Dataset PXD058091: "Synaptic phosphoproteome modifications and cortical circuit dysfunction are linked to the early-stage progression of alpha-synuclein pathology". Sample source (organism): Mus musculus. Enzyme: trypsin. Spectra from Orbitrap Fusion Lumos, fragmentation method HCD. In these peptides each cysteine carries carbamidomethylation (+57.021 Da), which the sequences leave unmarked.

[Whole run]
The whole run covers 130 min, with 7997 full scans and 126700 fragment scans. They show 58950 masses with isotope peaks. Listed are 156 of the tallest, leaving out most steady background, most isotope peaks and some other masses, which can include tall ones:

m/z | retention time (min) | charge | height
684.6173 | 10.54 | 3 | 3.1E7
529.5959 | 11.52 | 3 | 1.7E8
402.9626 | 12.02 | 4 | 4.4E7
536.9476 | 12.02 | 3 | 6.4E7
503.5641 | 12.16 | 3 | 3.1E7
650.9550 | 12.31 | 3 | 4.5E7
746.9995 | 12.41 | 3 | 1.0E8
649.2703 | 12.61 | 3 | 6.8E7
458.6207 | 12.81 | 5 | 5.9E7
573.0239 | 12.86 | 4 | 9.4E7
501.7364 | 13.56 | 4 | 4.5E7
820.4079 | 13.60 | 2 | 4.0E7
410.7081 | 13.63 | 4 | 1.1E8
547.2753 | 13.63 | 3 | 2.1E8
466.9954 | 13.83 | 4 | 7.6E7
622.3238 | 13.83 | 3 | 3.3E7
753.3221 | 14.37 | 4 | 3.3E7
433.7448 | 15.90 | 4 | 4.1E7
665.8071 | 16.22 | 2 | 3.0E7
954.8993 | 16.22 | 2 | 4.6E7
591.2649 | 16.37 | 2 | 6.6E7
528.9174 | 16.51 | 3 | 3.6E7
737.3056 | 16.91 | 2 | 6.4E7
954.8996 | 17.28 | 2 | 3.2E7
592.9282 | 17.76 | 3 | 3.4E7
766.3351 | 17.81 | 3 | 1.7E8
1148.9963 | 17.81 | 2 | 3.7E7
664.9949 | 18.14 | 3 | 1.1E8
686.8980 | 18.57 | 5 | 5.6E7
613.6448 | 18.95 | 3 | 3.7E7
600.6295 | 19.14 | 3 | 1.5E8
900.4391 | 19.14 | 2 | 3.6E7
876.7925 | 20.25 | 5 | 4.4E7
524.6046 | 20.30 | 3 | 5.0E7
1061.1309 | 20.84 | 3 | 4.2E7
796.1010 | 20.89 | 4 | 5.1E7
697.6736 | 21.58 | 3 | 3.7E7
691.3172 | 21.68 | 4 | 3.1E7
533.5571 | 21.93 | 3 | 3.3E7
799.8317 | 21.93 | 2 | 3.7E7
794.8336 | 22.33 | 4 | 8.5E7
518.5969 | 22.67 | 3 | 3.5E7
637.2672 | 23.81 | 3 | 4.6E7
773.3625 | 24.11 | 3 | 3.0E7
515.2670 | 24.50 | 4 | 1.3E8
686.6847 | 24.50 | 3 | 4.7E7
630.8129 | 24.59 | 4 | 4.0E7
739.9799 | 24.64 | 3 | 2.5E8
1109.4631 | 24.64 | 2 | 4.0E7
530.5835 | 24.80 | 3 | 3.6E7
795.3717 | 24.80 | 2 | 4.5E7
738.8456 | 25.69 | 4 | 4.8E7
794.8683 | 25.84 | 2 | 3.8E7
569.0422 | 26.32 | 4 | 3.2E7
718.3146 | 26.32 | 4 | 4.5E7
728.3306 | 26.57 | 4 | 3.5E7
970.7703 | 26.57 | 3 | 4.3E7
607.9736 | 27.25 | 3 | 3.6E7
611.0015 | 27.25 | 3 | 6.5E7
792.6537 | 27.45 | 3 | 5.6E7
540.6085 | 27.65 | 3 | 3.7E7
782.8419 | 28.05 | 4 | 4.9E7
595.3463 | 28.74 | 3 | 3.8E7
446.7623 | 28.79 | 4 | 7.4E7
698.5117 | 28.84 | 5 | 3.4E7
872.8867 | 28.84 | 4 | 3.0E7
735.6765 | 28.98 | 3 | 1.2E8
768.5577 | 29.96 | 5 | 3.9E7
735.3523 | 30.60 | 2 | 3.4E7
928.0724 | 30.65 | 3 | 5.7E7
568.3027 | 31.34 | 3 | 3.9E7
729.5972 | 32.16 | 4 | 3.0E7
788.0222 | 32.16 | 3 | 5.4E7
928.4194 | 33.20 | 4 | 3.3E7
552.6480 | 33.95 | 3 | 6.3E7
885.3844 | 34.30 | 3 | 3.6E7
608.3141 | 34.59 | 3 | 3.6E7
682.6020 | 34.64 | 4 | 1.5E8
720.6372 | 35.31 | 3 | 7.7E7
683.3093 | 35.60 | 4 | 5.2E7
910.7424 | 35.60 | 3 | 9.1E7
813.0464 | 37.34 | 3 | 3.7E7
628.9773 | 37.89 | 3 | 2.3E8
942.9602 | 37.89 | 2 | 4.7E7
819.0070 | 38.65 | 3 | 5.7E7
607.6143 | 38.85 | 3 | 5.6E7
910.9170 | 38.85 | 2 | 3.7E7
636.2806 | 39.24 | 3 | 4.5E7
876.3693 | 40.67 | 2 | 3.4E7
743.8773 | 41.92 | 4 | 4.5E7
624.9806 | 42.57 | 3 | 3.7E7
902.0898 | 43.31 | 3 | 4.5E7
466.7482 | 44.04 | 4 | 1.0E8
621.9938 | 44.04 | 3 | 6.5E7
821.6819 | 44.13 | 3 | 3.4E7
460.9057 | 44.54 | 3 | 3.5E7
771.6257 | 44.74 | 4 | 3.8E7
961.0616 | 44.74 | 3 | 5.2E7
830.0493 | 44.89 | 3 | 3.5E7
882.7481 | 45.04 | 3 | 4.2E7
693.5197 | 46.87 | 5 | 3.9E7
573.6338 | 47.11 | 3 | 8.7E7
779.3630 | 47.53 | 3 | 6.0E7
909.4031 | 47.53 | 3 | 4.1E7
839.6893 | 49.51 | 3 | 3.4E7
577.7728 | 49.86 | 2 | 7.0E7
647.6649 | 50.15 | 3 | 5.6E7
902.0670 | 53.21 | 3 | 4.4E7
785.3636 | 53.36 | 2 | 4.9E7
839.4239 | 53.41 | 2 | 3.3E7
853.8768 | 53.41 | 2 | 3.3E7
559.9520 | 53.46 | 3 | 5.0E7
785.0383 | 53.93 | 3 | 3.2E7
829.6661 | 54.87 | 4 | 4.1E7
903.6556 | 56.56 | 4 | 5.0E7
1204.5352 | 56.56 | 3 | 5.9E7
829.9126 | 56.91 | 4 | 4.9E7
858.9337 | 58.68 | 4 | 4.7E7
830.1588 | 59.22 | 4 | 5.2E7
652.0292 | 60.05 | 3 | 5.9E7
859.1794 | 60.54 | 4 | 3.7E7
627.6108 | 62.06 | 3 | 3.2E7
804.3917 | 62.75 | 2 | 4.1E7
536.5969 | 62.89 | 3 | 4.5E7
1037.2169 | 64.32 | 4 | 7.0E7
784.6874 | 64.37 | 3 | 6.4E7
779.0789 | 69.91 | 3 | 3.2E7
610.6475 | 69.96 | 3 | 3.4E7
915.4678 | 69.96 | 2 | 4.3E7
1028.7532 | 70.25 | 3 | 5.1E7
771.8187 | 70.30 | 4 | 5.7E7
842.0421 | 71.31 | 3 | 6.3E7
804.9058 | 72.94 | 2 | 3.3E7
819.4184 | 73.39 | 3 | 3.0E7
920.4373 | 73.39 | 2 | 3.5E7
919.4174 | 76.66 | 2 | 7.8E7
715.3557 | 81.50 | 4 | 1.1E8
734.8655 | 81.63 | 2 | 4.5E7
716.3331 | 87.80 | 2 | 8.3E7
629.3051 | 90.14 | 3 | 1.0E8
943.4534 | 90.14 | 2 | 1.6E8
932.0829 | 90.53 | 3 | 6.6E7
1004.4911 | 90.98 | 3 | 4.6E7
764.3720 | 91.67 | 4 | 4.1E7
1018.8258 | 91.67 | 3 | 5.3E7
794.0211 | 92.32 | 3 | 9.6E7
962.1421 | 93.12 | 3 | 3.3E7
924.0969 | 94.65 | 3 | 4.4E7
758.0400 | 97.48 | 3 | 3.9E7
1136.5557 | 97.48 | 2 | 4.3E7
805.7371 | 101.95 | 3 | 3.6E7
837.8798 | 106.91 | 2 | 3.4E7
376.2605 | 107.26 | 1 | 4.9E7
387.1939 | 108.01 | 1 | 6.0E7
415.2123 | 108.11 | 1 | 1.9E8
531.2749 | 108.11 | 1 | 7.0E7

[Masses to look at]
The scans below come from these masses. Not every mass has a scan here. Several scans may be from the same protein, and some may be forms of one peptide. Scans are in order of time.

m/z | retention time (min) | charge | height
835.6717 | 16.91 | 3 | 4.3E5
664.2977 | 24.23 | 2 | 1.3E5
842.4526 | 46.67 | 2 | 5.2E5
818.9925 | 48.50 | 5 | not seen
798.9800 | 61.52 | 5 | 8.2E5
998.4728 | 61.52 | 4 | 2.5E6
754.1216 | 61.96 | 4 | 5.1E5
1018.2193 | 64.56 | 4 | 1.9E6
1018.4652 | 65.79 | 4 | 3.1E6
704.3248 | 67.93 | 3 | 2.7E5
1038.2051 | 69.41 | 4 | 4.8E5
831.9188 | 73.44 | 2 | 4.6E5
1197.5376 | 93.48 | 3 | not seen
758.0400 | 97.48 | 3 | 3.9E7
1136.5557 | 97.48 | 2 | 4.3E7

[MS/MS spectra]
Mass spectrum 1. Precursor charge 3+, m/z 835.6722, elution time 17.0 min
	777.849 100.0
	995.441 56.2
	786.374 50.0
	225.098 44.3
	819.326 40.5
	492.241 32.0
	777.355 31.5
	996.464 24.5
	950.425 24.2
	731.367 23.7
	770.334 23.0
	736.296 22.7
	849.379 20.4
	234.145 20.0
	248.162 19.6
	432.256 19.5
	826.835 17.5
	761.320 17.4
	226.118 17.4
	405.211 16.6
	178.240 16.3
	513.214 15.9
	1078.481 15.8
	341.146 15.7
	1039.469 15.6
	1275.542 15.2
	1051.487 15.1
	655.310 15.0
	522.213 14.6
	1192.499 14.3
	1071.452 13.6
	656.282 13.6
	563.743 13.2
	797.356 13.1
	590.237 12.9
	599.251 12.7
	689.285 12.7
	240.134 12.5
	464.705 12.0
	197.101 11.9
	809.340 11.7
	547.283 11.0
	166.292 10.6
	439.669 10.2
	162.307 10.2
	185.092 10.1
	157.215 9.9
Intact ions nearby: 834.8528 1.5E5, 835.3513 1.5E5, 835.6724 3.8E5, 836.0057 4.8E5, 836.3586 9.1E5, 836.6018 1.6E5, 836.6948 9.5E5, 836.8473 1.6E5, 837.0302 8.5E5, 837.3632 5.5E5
Explained peaks: y_9 (995.441), b_2 (225.098), b_8 (819.326), y_5 (492.241), y_7 (770.334), y_2 (234.145), y_4 (405.211), b_10-H2O++ (513.214), y_10-H3PO4 (1078.481), internal PQD (341.146), y_6 (655.310), b_10++ (522.213), b_6-H2O (599.251), a_2 (197.101)
First choice: HSGFSTSDHSTANT(ph)PQDYSGNSK
Match probability: 0.45
Could also be: HSGFSTSDHST(ph)ANTPQDYSGNSK (prob. 0.25); HSGFSTSDHS(ph)TANTPQDYSGNSK (prob. 0.20)
The peaks do not settle the modification site.
From: Phosphatidylinositol-3-phosphate phosphatase MTMR7 (Mtmr7, Q9Z2C9)

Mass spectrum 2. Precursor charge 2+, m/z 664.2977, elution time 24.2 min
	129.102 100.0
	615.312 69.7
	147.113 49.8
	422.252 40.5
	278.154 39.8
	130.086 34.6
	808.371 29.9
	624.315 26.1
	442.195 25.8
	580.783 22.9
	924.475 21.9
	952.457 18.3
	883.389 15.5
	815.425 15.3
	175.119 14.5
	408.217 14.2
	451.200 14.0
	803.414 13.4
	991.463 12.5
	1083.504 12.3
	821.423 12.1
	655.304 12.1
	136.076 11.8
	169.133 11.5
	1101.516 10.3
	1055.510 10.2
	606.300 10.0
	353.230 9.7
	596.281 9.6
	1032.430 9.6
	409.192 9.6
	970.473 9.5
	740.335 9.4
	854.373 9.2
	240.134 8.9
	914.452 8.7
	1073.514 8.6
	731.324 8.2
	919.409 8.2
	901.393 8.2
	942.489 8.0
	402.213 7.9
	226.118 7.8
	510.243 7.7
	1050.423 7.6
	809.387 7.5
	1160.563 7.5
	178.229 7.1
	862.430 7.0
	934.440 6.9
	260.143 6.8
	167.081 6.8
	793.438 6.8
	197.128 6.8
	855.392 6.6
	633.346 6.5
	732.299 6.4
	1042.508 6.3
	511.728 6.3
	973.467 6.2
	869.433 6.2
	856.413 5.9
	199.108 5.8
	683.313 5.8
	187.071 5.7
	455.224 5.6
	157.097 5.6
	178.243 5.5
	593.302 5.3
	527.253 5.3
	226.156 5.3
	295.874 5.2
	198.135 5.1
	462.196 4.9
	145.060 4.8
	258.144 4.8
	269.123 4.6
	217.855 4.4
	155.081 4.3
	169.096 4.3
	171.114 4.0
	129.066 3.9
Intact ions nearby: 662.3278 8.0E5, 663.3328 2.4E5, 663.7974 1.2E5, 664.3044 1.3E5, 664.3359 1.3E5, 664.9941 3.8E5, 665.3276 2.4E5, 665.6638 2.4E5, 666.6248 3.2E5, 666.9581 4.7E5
Explained peaks: y_1-H2O (129.102), precursor-H3PO4++ (615.312), y_1 (147.113), b_4-H3PO4 (422.252), y_2 (278.154), y_1-NH3 (130.086), y_8 (808.371), b_10-H3PO4 (952.457), b_9-H2O++ (451.200), b_11-H3PO4 (1083.504), b_9-H3PO4 (821.423), a_2 (169.133), b_3 (353.230), b_10-H2O (1032.430), y_3 (409.192), b_7 (731.324), b_9 (919.409), b_9-H2O (901.393), y_4 (510.243), y_2-H2O (260.143), b_2 (197.128), b_7-H3PO4 (633.346), internal GS (145.060), internal PG (155.081)
First choice: PVRS(ph)PGGSTMMK
Match probability: 0.99
Could also be: n/a
From: Paralemmin-1 (Palm, Q9Z0P4)

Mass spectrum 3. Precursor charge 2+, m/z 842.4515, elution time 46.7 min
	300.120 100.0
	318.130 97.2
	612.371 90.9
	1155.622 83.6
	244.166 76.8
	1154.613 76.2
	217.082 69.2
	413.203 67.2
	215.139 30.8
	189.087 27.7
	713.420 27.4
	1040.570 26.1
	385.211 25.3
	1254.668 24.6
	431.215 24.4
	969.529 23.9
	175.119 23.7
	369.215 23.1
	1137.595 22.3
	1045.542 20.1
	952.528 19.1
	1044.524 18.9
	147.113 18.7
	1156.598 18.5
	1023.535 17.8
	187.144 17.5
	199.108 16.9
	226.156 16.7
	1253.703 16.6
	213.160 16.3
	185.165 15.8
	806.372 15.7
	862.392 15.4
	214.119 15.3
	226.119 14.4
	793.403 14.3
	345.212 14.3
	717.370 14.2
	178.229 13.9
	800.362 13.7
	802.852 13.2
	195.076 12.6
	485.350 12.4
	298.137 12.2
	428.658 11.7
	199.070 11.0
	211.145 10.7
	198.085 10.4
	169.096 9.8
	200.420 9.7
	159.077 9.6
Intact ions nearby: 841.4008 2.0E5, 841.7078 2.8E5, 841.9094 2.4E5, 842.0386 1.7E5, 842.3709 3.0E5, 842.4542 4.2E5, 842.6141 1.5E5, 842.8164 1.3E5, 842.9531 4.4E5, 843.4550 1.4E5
Explained peaks: b_3-H2O (300.120), b_3 (318.130), y_6 (612.371), y_11 isotope (1155.622), y_2 (244.166), y_11 (1154.613), b_2 (217.082), b_4-H2O (413.203), internal TL (215.139), a_2 (189.087), y_7 (713.420), y_10 (1040.570), y_4-NH3 (385.211), b_4 (431.215), y_9 (969.529), internal TPLG (369.215), y_11-NH3 (1137.595), y_9-NH3 (952.528), y_1 (147.113), y_10-NH3 (1023.535), internal TL-CO (187.144), internal TP (199.108), y_2-H2O (226.156), y_12 (1253.703), internal LV (213.160), internal LV-CO (185.165), internal VN (214.119), y_3 (345.212), b_2-H2O (199.070), internal PL (211.145), internal GT (159.077)
First choice: SETLVNAQQTPLGTPK
Match probability: 0.99
Could also be: n/a
From: Paralemmin-1 (Palm, Q9Z0P4)

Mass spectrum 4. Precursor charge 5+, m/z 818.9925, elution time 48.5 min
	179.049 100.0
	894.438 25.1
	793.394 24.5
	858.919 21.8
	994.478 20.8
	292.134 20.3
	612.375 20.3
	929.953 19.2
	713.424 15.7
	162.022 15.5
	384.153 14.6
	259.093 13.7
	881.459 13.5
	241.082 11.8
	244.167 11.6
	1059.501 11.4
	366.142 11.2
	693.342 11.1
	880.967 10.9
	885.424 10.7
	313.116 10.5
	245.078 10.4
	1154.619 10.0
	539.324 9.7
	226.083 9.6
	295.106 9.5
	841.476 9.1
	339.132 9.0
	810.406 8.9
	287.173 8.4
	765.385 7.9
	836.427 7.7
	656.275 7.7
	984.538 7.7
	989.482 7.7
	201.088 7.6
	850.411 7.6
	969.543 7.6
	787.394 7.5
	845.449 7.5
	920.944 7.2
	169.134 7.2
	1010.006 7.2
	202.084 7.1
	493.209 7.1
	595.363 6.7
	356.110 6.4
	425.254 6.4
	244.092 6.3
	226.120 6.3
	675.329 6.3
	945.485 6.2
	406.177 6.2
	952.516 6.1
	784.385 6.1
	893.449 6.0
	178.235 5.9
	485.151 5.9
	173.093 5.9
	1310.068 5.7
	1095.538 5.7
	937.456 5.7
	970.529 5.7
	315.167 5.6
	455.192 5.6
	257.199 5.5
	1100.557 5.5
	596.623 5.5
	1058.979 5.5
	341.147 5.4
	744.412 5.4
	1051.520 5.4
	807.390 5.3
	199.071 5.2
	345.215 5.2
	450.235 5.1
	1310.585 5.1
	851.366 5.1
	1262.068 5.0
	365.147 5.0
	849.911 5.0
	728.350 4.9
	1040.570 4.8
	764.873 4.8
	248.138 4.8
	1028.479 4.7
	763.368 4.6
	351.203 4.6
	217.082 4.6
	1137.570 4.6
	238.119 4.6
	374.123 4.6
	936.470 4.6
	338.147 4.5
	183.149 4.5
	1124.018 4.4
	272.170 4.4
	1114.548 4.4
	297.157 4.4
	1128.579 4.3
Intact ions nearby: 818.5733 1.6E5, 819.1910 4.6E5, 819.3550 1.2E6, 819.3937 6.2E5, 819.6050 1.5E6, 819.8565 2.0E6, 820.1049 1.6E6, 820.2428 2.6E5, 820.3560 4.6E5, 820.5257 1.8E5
Explained peaks: y_6 (612.375), y_7 (713.424), b_4-H2O (384.153), y_2 (244.167), b_3-H2O (313.116), y_11 (1154.619), b_2-H2O (226.083), y_8 (841.476), y_9 (969.543), b_2 (244.092), y_9-NH3 (952.516), y_18++ (970.529), b_5-H2O (455.192), y_3 (345.215), y_10 (1040.570)
First choice: ENSAAPS(ph)PGRPQSAS(ph)PAKEEQKSETLVNAQQTPLGTPK
Match probability: 0.40
Could also be: ENS(ph)AAPS(ph)PGRPQSASPAKEEQKSETLVNAQQTPLGTPK (prob. 0.10); ENS(ph)AAPSPGRPQSAS(ph)PAKEEQKSETLVNAQQTPLGTPK (prob. 0.10); ENSAAPS(ph)PGRPQS(ph)ASPAKEEQKSETLVNAQQTPLGTPK (prob. 0.10)
The peaks do not settle the modification site.
From: Paralemmin-1 (Palm, Q9Z0P4), if the peptide is right

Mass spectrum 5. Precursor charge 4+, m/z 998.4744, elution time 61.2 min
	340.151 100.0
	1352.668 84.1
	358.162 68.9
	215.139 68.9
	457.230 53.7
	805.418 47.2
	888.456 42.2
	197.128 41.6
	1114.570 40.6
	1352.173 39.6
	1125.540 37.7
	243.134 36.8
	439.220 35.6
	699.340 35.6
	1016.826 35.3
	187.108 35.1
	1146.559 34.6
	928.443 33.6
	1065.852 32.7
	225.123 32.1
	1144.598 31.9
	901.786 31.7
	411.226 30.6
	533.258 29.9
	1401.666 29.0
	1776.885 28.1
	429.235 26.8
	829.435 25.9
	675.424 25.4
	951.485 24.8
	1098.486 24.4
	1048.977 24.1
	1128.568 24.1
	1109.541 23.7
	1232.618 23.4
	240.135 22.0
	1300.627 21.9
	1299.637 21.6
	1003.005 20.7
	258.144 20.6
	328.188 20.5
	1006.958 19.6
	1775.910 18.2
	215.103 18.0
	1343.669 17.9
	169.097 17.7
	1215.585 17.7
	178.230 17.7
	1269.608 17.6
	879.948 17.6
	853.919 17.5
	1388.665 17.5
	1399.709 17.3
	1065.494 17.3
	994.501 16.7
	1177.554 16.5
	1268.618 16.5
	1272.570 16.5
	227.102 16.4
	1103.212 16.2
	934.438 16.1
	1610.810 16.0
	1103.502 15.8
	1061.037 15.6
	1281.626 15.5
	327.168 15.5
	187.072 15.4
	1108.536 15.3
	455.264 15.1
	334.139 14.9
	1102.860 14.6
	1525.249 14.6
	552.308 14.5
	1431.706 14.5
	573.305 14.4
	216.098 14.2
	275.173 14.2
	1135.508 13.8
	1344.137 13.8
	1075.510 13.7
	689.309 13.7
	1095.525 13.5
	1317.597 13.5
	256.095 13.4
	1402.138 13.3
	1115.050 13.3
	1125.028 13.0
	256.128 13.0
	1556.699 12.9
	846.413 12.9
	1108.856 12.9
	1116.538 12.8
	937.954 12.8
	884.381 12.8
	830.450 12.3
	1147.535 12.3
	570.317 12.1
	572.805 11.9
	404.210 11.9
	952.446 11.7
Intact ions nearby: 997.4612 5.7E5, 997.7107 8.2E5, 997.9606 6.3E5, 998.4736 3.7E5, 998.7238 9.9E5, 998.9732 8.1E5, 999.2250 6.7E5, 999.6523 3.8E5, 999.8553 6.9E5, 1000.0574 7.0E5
Explained peaks: b_3-H2O (340.151), b_3 (358.162), a_2 (215.139), b_4 (457.230), y_15++ (805.418), y_17-H3PO4++ (888.456), b_2 (243.134), b_4-H2O (439.220), y_17-H2O++ (928.443), b_2-H2O (225.123), y_4 (533.258), a_4 (429.235), y_7 (829.435), internal APA (240.135), y_12 (1299.637), y_20-H3PO4++ (1003.005), y_2-NH3 (258.144), internal IDV (328.188), y_17-H3PO4 (1775.910), b_12-H2O (1269.608), y_24-NH3++ (1272.570), y_12-H2O (1281.626), internal SAPA (327.168), internal PAASK (455.264), internal EFG (334.139), b_5-H2O (552.308), y_2 (275.173), internal SAP (256.128), b_7 (846.413), b_5 (570.317), y_3 (404.210)
First choice: EIDVLEFGESAPAASKENSAAPS(ph)PGRPQSASPAKEEQK as its M+1 isotope
Match probability: 0.85
Could also be: n/a
From: Paralemmin-1 (Palm, Q9Z0P4)

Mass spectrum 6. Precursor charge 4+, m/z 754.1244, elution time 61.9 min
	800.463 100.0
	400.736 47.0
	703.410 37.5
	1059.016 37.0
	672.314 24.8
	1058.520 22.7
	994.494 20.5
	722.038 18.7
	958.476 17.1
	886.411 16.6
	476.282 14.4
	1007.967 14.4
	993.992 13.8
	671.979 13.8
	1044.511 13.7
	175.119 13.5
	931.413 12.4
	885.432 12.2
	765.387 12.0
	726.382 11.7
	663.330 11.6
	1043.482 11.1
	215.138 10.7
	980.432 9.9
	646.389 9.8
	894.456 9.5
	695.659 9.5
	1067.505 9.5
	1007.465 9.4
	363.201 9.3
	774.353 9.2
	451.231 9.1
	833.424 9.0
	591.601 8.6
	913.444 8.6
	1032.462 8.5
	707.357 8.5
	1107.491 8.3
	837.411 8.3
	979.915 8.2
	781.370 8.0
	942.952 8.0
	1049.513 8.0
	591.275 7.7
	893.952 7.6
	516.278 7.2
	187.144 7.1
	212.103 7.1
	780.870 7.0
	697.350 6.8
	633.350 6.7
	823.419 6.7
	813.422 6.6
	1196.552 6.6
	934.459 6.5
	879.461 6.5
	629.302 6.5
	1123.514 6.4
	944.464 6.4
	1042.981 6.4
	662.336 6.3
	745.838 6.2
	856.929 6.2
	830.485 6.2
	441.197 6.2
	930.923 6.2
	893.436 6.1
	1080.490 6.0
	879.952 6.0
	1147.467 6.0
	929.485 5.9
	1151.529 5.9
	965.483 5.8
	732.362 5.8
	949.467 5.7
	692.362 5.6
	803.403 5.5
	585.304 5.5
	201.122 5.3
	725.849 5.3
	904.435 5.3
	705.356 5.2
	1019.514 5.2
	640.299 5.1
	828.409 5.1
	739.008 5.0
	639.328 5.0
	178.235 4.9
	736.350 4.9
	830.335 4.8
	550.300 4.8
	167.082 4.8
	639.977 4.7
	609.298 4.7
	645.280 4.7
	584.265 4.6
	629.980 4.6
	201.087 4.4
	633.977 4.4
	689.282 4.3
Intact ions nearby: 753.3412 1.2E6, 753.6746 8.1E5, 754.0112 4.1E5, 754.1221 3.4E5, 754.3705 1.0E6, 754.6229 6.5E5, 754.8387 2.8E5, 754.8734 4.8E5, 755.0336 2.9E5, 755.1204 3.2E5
Explained peaks: y_8 (800.463), y_8++ (400.736), y_7 (703.410), b_19-H3PO4++ isotope (1059.016), b_17+++ isotope (672.314), b_19-H3PO4++ (1058.520), b_18-H3PO4++ isotope (994.494), b_17-H3PO4++ (958.476), b_15++ (886.411), y_4 (476.282), b_17++ isotope (1007.967), b_18-H3PO4++ (993.992), b_17+++ (671.979), y_1 (175.119), b_8 (885.432), b_18++ isotope (1043.482), internal LT (215.138), y_6 (646.389), b_16-H3PO4++ isotope (894.456), b_18+++ (695.659), b_17++ (1007.465), y_3 (363.201), b_19++ (1107.491), b_15-H3PO4++ (837.411), b_14-H3PO4++ isotope (781.370), b_16++ (942.952), b_15+++ (591.275), b_16-H3PO4++ (893.952), internal LT-CO (187.144), internal PGG (212.103), b_14-H3PO4++ (780.870), y_17-NH3++ (944.464), b_18++ (1042.981), internal EA (201.087)
First choice: ATERPMAQHSS(ph)RPELLEAEPGGLLTSR
Match probability: 0.45
Could also be: ATERPMAQHS(ph)SRPELLEAEPGGLLTSR (prob. 0.45)
The peaks do not settle the modification site.
From: Transmembrane protein 25 (Tmem25, Q9DCF1)

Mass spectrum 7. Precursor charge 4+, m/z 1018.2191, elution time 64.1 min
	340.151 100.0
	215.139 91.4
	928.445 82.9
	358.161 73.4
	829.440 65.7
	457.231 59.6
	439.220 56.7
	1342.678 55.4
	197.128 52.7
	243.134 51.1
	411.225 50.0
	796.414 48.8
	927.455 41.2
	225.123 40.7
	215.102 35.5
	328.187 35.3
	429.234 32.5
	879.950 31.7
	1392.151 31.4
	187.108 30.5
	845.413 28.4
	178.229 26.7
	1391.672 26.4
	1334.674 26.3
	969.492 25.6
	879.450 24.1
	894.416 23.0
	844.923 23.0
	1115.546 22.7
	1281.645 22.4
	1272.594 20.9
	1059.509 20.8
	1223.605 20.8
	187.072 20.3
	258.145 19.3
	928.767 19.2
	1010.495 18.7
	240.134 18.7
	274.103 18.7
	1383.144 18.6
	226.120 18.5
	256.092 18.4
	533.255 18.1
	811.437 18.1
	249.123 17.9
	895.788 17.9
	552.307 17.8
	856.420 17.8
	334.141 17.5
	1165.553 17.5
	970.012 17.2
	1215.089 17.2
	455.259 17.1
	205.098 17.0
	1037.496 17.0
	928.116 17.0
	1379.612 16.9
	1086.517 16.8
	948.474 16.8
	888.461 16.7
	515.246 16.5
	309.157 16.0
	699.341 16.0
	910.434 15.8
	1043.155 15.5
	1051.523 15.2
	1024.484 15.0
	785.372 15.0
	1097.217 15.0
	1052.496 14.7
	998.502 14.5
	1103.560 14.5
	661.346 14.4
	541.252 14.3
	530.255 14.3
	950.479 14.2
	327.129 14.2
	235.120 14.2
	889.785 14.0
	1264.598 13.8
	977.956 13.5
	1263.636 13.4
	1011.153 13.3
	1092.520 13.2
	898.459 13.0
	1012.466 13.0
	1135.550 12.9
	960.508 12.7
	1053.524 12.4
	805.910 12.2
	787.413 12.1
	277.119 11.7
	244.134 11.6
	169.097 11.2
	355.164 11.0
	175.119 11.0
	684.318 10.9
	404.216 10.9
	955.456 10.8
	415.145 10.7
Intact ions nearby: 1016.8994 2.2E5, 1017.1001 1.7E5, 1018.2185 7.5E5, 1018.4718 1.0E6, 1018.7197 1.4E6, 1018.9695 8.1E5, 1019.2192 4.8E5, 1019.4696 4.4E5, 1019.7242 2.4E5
Explained peaks: b_3-H2O (340.151), a_2 (215.139), y_17-H3PO4++ (928.445), b_3 (358.161), y_7 (829.440), b_4 (457.231), b_4-H2O (439.220), b_2 (243.134), y_15-H3PO4++ (796.414), b_2-H2O (225.123), internal DV (215.102), internal IDV (328.187), a_4 (429.234), y_26++ (1392.151), internal DV-CO (187.108), y_15++ (845.413), y_27-H3PO4++ (1391.672), y_9-H3PO4 (969.492), y_12-H3PO4 (1281.645), internal GE (187.072), y_2-NH3 (258.145), internal APA (240.134), internal GES (274.103), y_26-H2O++ (1383.144), internal PQ (226.120), internal GES-H2O (256.092), y_4 (533.255), y_7-H2O (811.437), internal EF-CO (249.123), b_5-H2O (552.307), internal EFG (334.141), internal PAASK (455.259), internal FG (205.098), y_12 (1379.612), y_4-H2O (515.246), y_5 (661.346), y_8-H3PO4 (898.459), internal EF (277.119), internal AP (169.097), y_3 (404.216)
First choice: EIDVLEFGESAPAASKENSAAPS(ph)PGRPQSAS(ph)PAKEEQK
Match probability: 0.55
Could also be: EIDVLEFGESAPAASKENS(ph)AAPSPGRPQSAS(ph)PAKEEQK (prob. 0.10); EIDVLEFGES(ph)APAASKENSAAPSPGRPQSAS(ph)PAKEEQK (prob. 0.10); EIDVLEFGESAPAAS(ph)KENSAAPSPGRPQSAS(ph)PAKEEQK (prob. 0.10)
The peaks do not settle the modification site.
From: Paralemmin-1 (Palm, Q9Z0P4)

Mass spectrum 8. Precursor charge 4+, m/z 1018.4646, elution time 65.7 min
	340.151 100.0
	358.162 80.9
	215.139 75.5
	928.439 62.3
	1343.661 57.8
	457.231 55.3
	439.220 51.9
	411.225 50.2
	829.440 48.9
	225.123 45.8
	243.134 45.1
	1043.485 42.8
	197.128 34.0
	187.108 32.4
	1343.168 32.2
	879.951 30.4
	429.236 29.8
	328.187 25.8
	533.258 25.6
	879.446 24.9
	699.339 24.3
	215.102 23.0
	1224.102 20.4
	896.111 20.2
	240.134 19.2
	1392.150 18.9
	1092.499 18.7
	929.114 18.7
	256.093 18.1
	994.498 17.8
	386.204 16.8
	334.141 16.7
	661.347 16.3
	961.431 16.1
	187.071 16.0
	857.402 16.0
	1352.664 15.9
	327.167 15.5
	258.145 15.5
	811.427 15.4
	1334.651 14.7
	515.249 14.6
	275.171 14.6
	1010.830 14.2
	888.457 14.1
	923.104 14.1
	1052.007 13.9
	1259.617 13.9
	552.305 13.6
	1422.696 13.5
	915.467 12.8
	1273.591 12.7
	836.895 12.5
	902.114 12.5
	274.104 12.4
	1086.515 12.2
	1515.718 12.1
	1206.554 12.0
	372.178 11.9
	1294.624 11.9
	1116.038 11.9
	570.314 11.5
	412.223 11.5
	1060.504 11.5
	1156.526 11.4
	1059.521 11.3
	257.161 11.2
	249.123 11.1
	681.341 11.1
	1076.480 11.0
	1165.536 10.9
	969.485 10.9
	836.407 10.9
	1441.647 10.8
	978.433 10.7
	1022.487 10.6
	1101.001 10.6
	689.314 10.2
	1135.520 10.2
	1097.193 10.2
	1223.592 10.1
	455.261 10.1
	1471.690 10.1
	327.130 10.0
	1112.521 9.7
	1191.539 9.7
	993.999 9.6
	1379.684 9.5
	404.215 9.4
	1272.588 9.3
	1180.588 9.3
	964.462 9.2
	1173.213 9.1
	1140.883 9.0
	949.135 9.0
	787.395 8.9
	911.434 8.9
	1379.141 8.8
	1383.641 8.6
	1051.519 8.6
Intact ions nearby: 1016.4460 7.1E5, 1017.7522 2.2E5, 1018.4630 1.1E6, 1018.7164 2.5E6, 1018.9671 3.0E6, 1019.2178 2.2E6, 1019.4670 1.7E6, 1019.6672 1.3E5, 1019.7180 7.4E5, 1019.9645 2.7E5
Explained peaks: b_3-H2O (340.151), b_3 (358.162), a_2 (215.139), y_17-H2O++ (928.439), b_4 (457.231), b_4-H2O (439.220), y_7 (829.440), b_2-H2O (225.123), b_2 (243.134), y_20-NH3++ (1043.485), internal DV-CO (187.108), a_4 (429.236), internal IDV (328.187), y_4 (533.258), internal DV (215.102), internal APA (240.134), y_27-NH3++ (1392.150), y_3-H2O (386.204), internal EFG (334.141), y_5 (661.347), internal GE (187.071), internal PAAS (327.167), y_2-NH3 (258.145), y_7-H2O (811.427), y_4-H2O (515.249), y_2 (275.171), y_17-H3PO4++ (888.457), y_20++ (1052.007), b_5-H2O (552.305), y_15-NH3++ (836.895), b_5 (570.314), y_2-H2O (257.161), b_6-H2O (681.341), y_8-H2O (978.433), internal PAASK (455.261), y_3 (404.215), y_24-NH3++ (1272.588)
First choice: EIDVLEFGES(ph)APAASKENSAAPSPGRPQSAS(ph)PAKEEQK as its M+1 isotope
Match probability: 0.35
Could also be: EIDVLEFGESAPAAS(ph)KENSAAPSPGRPQSAS(ph)PAKEEQK as its M+1 isotope (prob. 0.15); EIDVLEFGESAPAASKENSAAPS(ph)PGRPQSAS(ph)PAKEEQK as its M+1 isotope (prob. 0.15); EIDVLEFGESAPAASKENSAAPSPGRPQS(ph)AS(ph)PAKEEQK as its M+1 isotope (prob. 0.10)
The peaks do not settle the modification site.
From: Paralemmin-1 (Palm, Q9Z0P4), if the peptide is right

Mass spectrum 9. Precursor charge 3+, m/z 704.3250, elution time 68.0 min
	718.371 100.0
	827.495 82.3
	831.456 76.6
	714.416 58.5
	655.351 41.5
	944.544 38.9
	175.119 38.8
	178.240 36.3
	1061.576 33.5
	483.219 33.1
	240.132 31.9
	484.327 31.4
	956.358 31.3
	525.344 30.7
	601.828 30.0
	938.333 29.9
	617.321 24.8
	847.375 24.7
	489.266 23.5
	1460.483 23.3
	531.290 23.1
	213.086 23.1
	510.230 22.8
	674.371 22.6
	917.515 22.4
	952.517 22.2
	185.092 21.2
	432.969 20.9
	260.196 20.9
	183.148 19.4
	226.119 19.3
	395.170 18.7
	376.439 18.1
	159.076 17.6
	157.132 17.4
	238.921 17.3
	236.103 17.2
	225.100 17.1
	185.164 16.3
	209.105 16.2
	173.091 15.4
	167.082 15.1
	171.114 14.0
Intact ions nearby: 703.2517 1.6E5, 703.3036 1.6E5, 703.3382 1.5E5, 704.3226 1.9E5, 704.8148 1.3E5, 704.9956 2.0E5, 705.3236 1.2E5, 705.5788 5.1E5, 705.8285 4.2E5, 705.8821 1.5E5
Explained peaks: y_6 (718.371), y_7 (831.456), y_8 (944.544), b_10-H3PO4 (956.358), y_5 (617.321), y_4 (489.266), y_2 (260.196), b_2-H3PO4 (167.082)
First choice: S(ph)PSQGDEDSALILTQDNLK
Match probability: 0.50
Could also be: SPSQGDEDS(ph)ALILTQDNLK (prob. 0.20); SPS(ph)QGDEDSALILTQDNLK (prob. 0.15)
The peaks do not settle the modification site.
From: Phosphatidylinositol-3-phosphate phosphatase MTMR7 (Mtmr7, Q9Z2C9)

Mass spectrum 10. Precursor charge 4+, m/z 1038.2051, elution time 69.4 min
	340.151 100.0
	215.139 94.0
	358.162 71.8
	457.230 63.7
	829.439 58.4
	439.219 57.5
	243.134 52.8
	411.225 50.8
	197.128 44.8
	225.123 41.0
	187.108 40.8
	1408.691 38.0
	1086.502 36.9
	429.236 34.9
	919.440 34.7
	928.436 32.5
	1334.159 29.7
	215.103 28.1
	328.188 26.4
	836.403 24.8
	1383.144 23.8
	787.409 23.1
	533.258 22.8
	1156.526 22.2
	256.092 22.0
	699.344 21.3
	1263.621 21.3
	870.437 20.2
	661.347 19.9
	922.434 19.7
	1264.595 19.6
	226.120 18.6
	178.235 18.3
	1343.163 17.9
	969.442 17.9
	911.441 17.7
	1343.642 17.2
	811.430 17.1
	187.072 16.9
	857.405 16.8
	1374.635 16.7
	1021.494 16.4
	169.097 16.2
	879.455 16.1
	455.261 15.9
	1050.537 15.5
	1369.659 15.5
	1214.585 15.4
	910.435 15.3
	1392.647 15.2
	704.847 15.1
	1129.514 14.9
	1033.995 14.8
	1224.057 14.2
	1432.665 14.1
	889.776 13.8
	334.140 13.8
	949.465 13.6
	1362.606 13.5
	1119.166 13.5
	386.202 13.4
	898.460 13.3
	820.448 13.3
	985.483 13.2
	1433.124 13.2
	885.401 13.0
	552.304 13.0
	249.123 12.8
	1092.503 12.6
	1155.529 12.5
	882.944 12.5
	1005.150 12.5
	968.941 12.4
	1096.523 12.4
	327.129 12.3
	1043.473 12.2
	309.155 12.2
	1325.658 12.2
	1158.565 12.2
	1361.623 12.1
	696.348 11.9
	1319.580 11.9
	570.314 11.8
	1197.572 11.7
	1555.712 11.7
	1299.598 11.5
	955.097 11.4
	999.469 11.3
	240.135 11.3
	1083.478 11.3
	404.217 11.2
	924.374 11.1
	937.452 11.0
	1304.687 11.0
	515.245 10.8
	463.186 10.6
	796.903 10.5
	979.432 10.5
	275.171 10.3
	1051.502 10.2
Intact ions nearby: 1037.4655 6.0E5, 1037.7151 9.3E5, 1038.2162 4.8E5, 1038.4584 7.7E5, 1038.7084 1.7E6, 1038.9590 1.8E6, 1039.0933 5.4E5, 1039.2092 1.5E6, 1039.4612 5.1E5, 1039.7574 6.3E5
Explained peaks: b_3-H2O (340.151), a_2 (215.139), b_3 (358.162), b_4 (457.230), y_7 (829.439), b_4-H2O (439.219), b_2 (243.134), b_2-H2O (225.123), a_4 (429.236), y_26+++ (928.436), internal IDV (328.188), y_15-H3PO4++ (836.403), y_26-H2O++ (1383.144), y_4 (533.258), b_6 (699.344), y_5 (661.347), y_7-H2O (811.430), internal PAASK (455.261), internal EFG (334.140), y_3-H2O (386.202), y_8-H3PO4 (898.460), y_15++ (885.401), b_5-H2O (552.304), y_12-H3PO4 (1361.623), b_5 (570.314), y_19-H3PO4++ (999.469), internal APA (240.135), y_20-NH3++ (1083.478), y_3 (404.217), y_4-H2O (515.245), internal EFGE (463.186), y_8-NH3 (979.432), y_2 (275.171)
First choice: EIDVLEFGES(ph)APAASKENSAAPSPGRPQS(ph)AS(ph)PAKEEQK
Match probability: 0.40
Could also be: EIDVLEFGESAPAAS(ph)KENSAAPSPGRPQS(ph)AS(ph)PAKEEQK (prob. 0.15); EIDVLEFGESAPAASKENS(ph)AAPSPGRPQS(ph)AS(ph)PAKEEQK (prob. 0.15)
The peaks do not settle the modification site.
From: Paralemmin-1 (Palm, Q9Z0P4), if the peptide is right

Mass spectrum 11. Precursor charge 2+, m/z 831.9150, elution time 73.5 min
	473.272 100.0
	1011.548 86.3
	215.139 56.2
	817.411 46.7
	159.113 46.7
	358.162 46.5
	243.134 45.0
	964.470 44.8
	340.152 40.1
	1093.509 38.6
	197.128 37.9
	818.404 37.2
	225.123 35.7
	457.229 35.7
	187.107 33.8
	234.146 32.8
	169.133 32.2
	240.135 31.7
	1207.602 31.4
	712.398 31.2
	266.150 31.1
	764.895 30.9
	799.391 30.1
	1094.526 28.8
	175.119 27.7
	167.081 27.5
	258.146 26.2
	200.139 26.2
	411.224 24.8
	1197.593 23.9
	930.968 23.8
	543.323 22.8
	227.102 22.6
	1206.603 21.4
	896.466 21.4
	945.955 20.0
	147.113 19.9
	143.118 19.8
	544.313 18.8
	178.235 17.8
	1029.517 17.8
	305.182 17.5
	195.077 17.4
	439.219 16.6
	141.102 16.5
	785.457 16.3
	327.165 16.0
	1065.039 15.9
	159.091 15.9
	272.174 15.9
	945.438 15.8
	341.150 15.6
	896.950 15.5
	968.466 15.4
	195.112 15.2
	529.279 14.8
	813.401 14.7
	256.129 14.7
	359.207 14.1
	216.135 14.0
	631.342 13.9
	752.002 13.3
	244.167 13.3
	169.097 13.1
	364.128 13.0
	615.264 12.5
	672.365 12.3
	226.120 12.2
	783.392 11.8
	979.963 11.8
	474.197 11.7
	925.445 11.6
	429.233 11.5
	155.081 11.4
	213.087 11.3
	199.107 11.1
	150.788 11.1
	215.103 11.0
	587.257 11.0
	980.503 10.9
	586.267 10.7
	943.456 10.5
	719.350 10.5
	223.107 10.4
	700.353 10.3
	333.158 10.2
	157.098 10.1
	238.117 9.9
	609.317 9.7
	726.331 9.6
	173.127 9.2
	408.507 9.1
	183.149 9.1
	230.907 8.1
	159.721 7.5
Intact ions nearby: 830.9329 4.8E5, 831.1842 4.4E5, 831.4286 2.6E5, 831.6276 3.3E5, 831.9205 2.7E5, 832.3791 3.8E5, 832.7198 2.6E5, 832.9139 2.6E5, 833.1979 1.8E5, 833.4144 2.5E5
Explained peaks: y_5 (473.272), a_2 (215.139), y_9 (817.411), b_3 (358.162), b_2 (243.134), y_10 (964.470), b_3-H2O (340.152), y_11 (1093.509), b_2-H2O (225.123), b_4 (457.229), y_2 (234.146), internal APA (240.135), y_12 isotope (1207.602), y_9-H2O (799.391), y_12 (1206.603), y_1 (147.113), y_6 (544.313), y_3 (305.182), b_4-H2O (439.219), internal SAPA (327.165), internal SAP (256.129), y_2-H2O (216.135), y_7 (631.342), a_4 (429.233), internal SAP-H2O (238.117)
First choice: EIDVLEFGESAPAASK
Match probability: 0.99
Could also be: n/a
From: Paralemmin-1 (Palm, Q9Z0P4)

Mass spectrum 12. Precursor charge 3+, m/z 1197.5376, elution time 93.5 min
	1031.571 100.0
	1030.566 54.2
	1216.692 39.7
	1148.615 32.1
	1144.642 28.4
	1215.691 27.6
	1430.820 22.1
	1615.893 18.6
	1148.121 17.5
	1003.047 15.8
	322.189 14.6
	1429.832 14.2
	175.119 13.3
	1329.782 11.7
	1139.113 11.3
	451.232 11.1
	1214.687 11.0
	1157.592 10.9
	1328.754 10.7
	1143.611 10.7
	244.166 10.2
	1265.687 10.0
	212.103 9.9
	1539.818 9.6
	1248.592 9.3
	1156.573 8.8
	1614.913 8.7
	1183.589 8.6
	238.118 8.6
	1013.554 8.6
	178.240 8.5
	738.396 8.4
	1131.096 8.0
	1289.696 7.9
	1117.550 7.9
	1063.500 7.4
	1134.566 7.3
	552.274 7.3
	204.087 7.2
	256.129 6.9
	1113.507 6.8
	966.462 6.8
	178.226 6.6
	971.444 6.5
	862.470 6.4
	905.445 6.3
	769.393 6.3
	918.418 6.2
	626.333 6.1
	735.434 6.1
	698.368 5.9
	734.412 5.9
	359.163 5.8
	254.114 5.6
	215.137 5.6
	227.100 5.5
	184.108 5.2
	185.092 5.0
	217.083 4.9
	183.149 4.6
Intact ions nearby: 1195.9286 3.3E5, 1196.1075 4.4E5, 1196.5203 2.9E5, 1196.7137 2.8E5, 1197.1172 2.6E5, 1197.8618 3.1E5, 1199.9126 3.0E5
Explained peaks: none
First choice: unknown

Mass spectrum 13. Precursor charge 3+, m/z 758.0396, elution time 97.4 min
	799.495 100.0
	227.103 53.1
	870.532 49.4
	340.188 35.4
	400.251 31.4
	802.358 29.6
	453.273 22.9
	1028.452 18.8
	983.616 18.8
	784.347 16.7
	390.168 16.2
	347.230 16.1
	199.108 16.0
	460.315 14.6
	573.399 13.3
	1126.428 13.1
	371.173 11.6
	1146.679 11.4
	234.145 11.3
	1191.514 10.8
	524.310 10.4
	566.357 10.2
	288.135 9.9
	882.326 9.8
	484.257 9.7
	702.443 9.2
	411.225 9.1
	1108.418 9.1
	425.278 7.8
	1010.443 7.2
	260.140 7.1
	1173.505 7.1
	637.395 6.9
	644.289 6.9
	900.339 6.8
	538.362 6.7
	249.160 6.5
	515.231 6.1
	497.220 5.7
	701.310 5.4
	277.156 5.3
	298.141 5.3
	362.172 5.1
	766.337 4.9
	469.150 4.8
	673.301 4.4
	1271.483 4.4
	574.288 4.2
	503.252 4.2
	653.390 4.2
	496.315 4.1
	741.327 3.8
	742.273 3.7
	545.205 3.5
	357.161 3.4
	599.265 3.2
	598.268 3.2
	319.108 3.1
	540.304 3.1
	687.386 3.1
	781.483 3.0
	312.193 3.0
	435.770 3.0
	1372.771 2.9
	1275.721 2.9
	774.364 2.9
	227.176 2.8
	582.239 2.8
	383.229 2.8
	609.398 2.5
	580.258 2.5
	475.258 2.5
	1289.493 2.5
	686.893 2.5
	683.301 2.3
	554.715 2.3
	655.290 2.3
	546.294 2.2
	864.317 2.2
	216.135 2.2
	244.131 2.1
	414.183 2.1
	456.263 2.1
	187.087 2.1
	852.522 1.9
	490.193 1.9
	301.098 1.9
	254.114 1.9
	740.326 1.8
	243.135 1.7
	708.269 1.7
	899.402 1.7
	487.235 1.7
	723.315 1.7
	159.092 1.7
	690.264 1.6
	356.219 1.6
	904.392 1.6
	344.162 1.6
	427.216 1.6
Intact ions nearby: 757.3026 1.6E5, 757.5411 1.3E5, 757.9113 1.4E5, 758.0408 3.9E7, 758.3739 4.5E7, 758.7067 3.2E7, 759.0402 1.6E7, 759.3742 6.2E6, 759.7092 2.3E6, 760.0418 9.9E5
Explained peaks: y_7 (799.495), internal PE (227.103), y_8 (870.532), internal PEI (340.188), y_7++ (400.251), b_7-H3PO4 (802.358), internal PEII (453.273), b_9-H3PO4 (1028.452), y_9 (983.616), internal PEY (390.168), y_3 (347.230), internal TP (199.108), y_4 (460.315), y_5 (573.399), b_9 (1126.428), b_3-H3PO4 (371.173), y_10 (1146.679), y_2 (234.145), b_10-H3PO4 (1191.514), internal PEIIL (566.357), b_2 (288.135), b_7-H2O (882.326), b_4-H3PO4 (484.257), y_6 (702.443), internal LAPE (411.225), b_9-H2O (1108.418), a_2 (260.140), b_5-H3PO4 (644.289), b_7 (900.339), internal YL-CO (249.160), b_6-H3PO4 (701.310), internal YL (277.156), internal APE (298.141), b_3 (469.150), b_10-H2O (1271.483), internal PEYLA (574.288), internal PEYL (503.252), internal PEIILS (653.390), b_5 (742.273), internal CGT (319.108), y_7-H2O (781.483), y_8++ (435.770), y_12 (1372.771), y_11 (1275.721), internal II (227.176), b_4 (582.239), b_10 (1289.493), y_12++ (686.893), y_2-H2O (216.135), y_8-H2O (852.522), internal CGT-H2O (301.098), internal EI (243.135), imm W (159.092), internal EII (356.219)
First choice: TWT(ph)LCGTPEYLAPEIILSK
Match probability: 0.95
Could also be: T(ph)WTLCGTPEYLAPEIILSK (prob. 0.05)
The peaks do not settle the modification site.
From: cAMP-dependent protein kinase catalytic subunit alpha (Prkaca, P05132) (or a close relative)

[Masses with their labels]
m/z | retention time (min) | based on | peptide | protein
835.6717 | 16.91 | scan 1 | HSGFSTSDHSTANT(ph)PQDYSGNSK (site uncertain) | Mtmr7
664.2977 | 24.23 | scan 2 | PVRS(ph)PGGSTMMK | Palm
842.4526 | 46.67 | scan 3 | SETLVNAQQTPLGTPK | Palm
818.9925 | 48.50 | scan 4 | ENSAAPS(ph)PGRPQSAS(ph)PAKEEQKSETLVNAQQTPLGTPK (only a guess) | Palm, if the peptide is right
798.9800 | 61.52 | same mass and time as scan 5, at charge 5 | EIDVLEFGESAPAASKENSAAPS(ph)PGRPQSASPAKEEQK as its M+1 isotope | Palm
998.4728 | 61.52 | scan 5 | EIDVLEFGESAPAASKENSAAPS(ph)PGRPQSASPAKEEQK as its M+1 isotope | Palm
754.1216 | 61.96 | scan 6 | ATERPMAQHSS(ph)RPELLEAEPGGLLTSR (site uncertain) | Tmem25
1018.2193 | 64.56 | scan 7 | EIDVLEFGESAPAASKENSAAPS(ph)PGRPQSAS(ph)PAKEEQK (site uncertain) | Palm
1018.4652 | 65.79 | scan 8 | EIDVLEFGES(ph)APAASKENSAAPSPGRPQSAS(ph)PAKEEQK as its M+1 isotope (only a guess) | Palm, if the peptide is right
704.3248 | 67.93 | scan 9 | S(ph)PSQGDEDSALILTQDNLK (site uncertain) | Mtmr7
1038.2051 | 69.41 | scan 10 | EIDVLEFGES(ph)APAASKENSAAPSPGRPQS(ph)AS(ph)PAKEEQK (only a guess) | Palm, if the peptide is right
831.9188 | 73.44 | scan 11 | EIDVLEFGESAPAASK | Palm
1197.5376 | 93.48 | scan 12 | unlabelled | -
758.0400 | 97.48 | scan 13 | TWT(ph)LCGTPEYLAPEIILSK (site uncertain) | Prkaca (or a close relative)
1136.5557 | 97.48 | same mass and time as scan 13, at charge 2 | TWT(ph)LCGTPEYLAPEIILSK (site uncertain) | Prkaca (or a close relative)

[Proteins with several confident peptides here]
- Scans 1 and 9: 2 peptides of Phosphatidylinositol-3-phosphate phosphatase MTMR7 (Mtmr7, Q9Z2C9). These scans cover residues 565-587 and 593-611 of its 660 residues.
- Scans 2, 3, 5, 7 and 11: 4 peptides of Paralemmin-1 (Palm, Q9Z0P4). These scans cover residues 94-147 and 154-165 of its 383 residues. Scans 4, 8 and 10 may belong here too.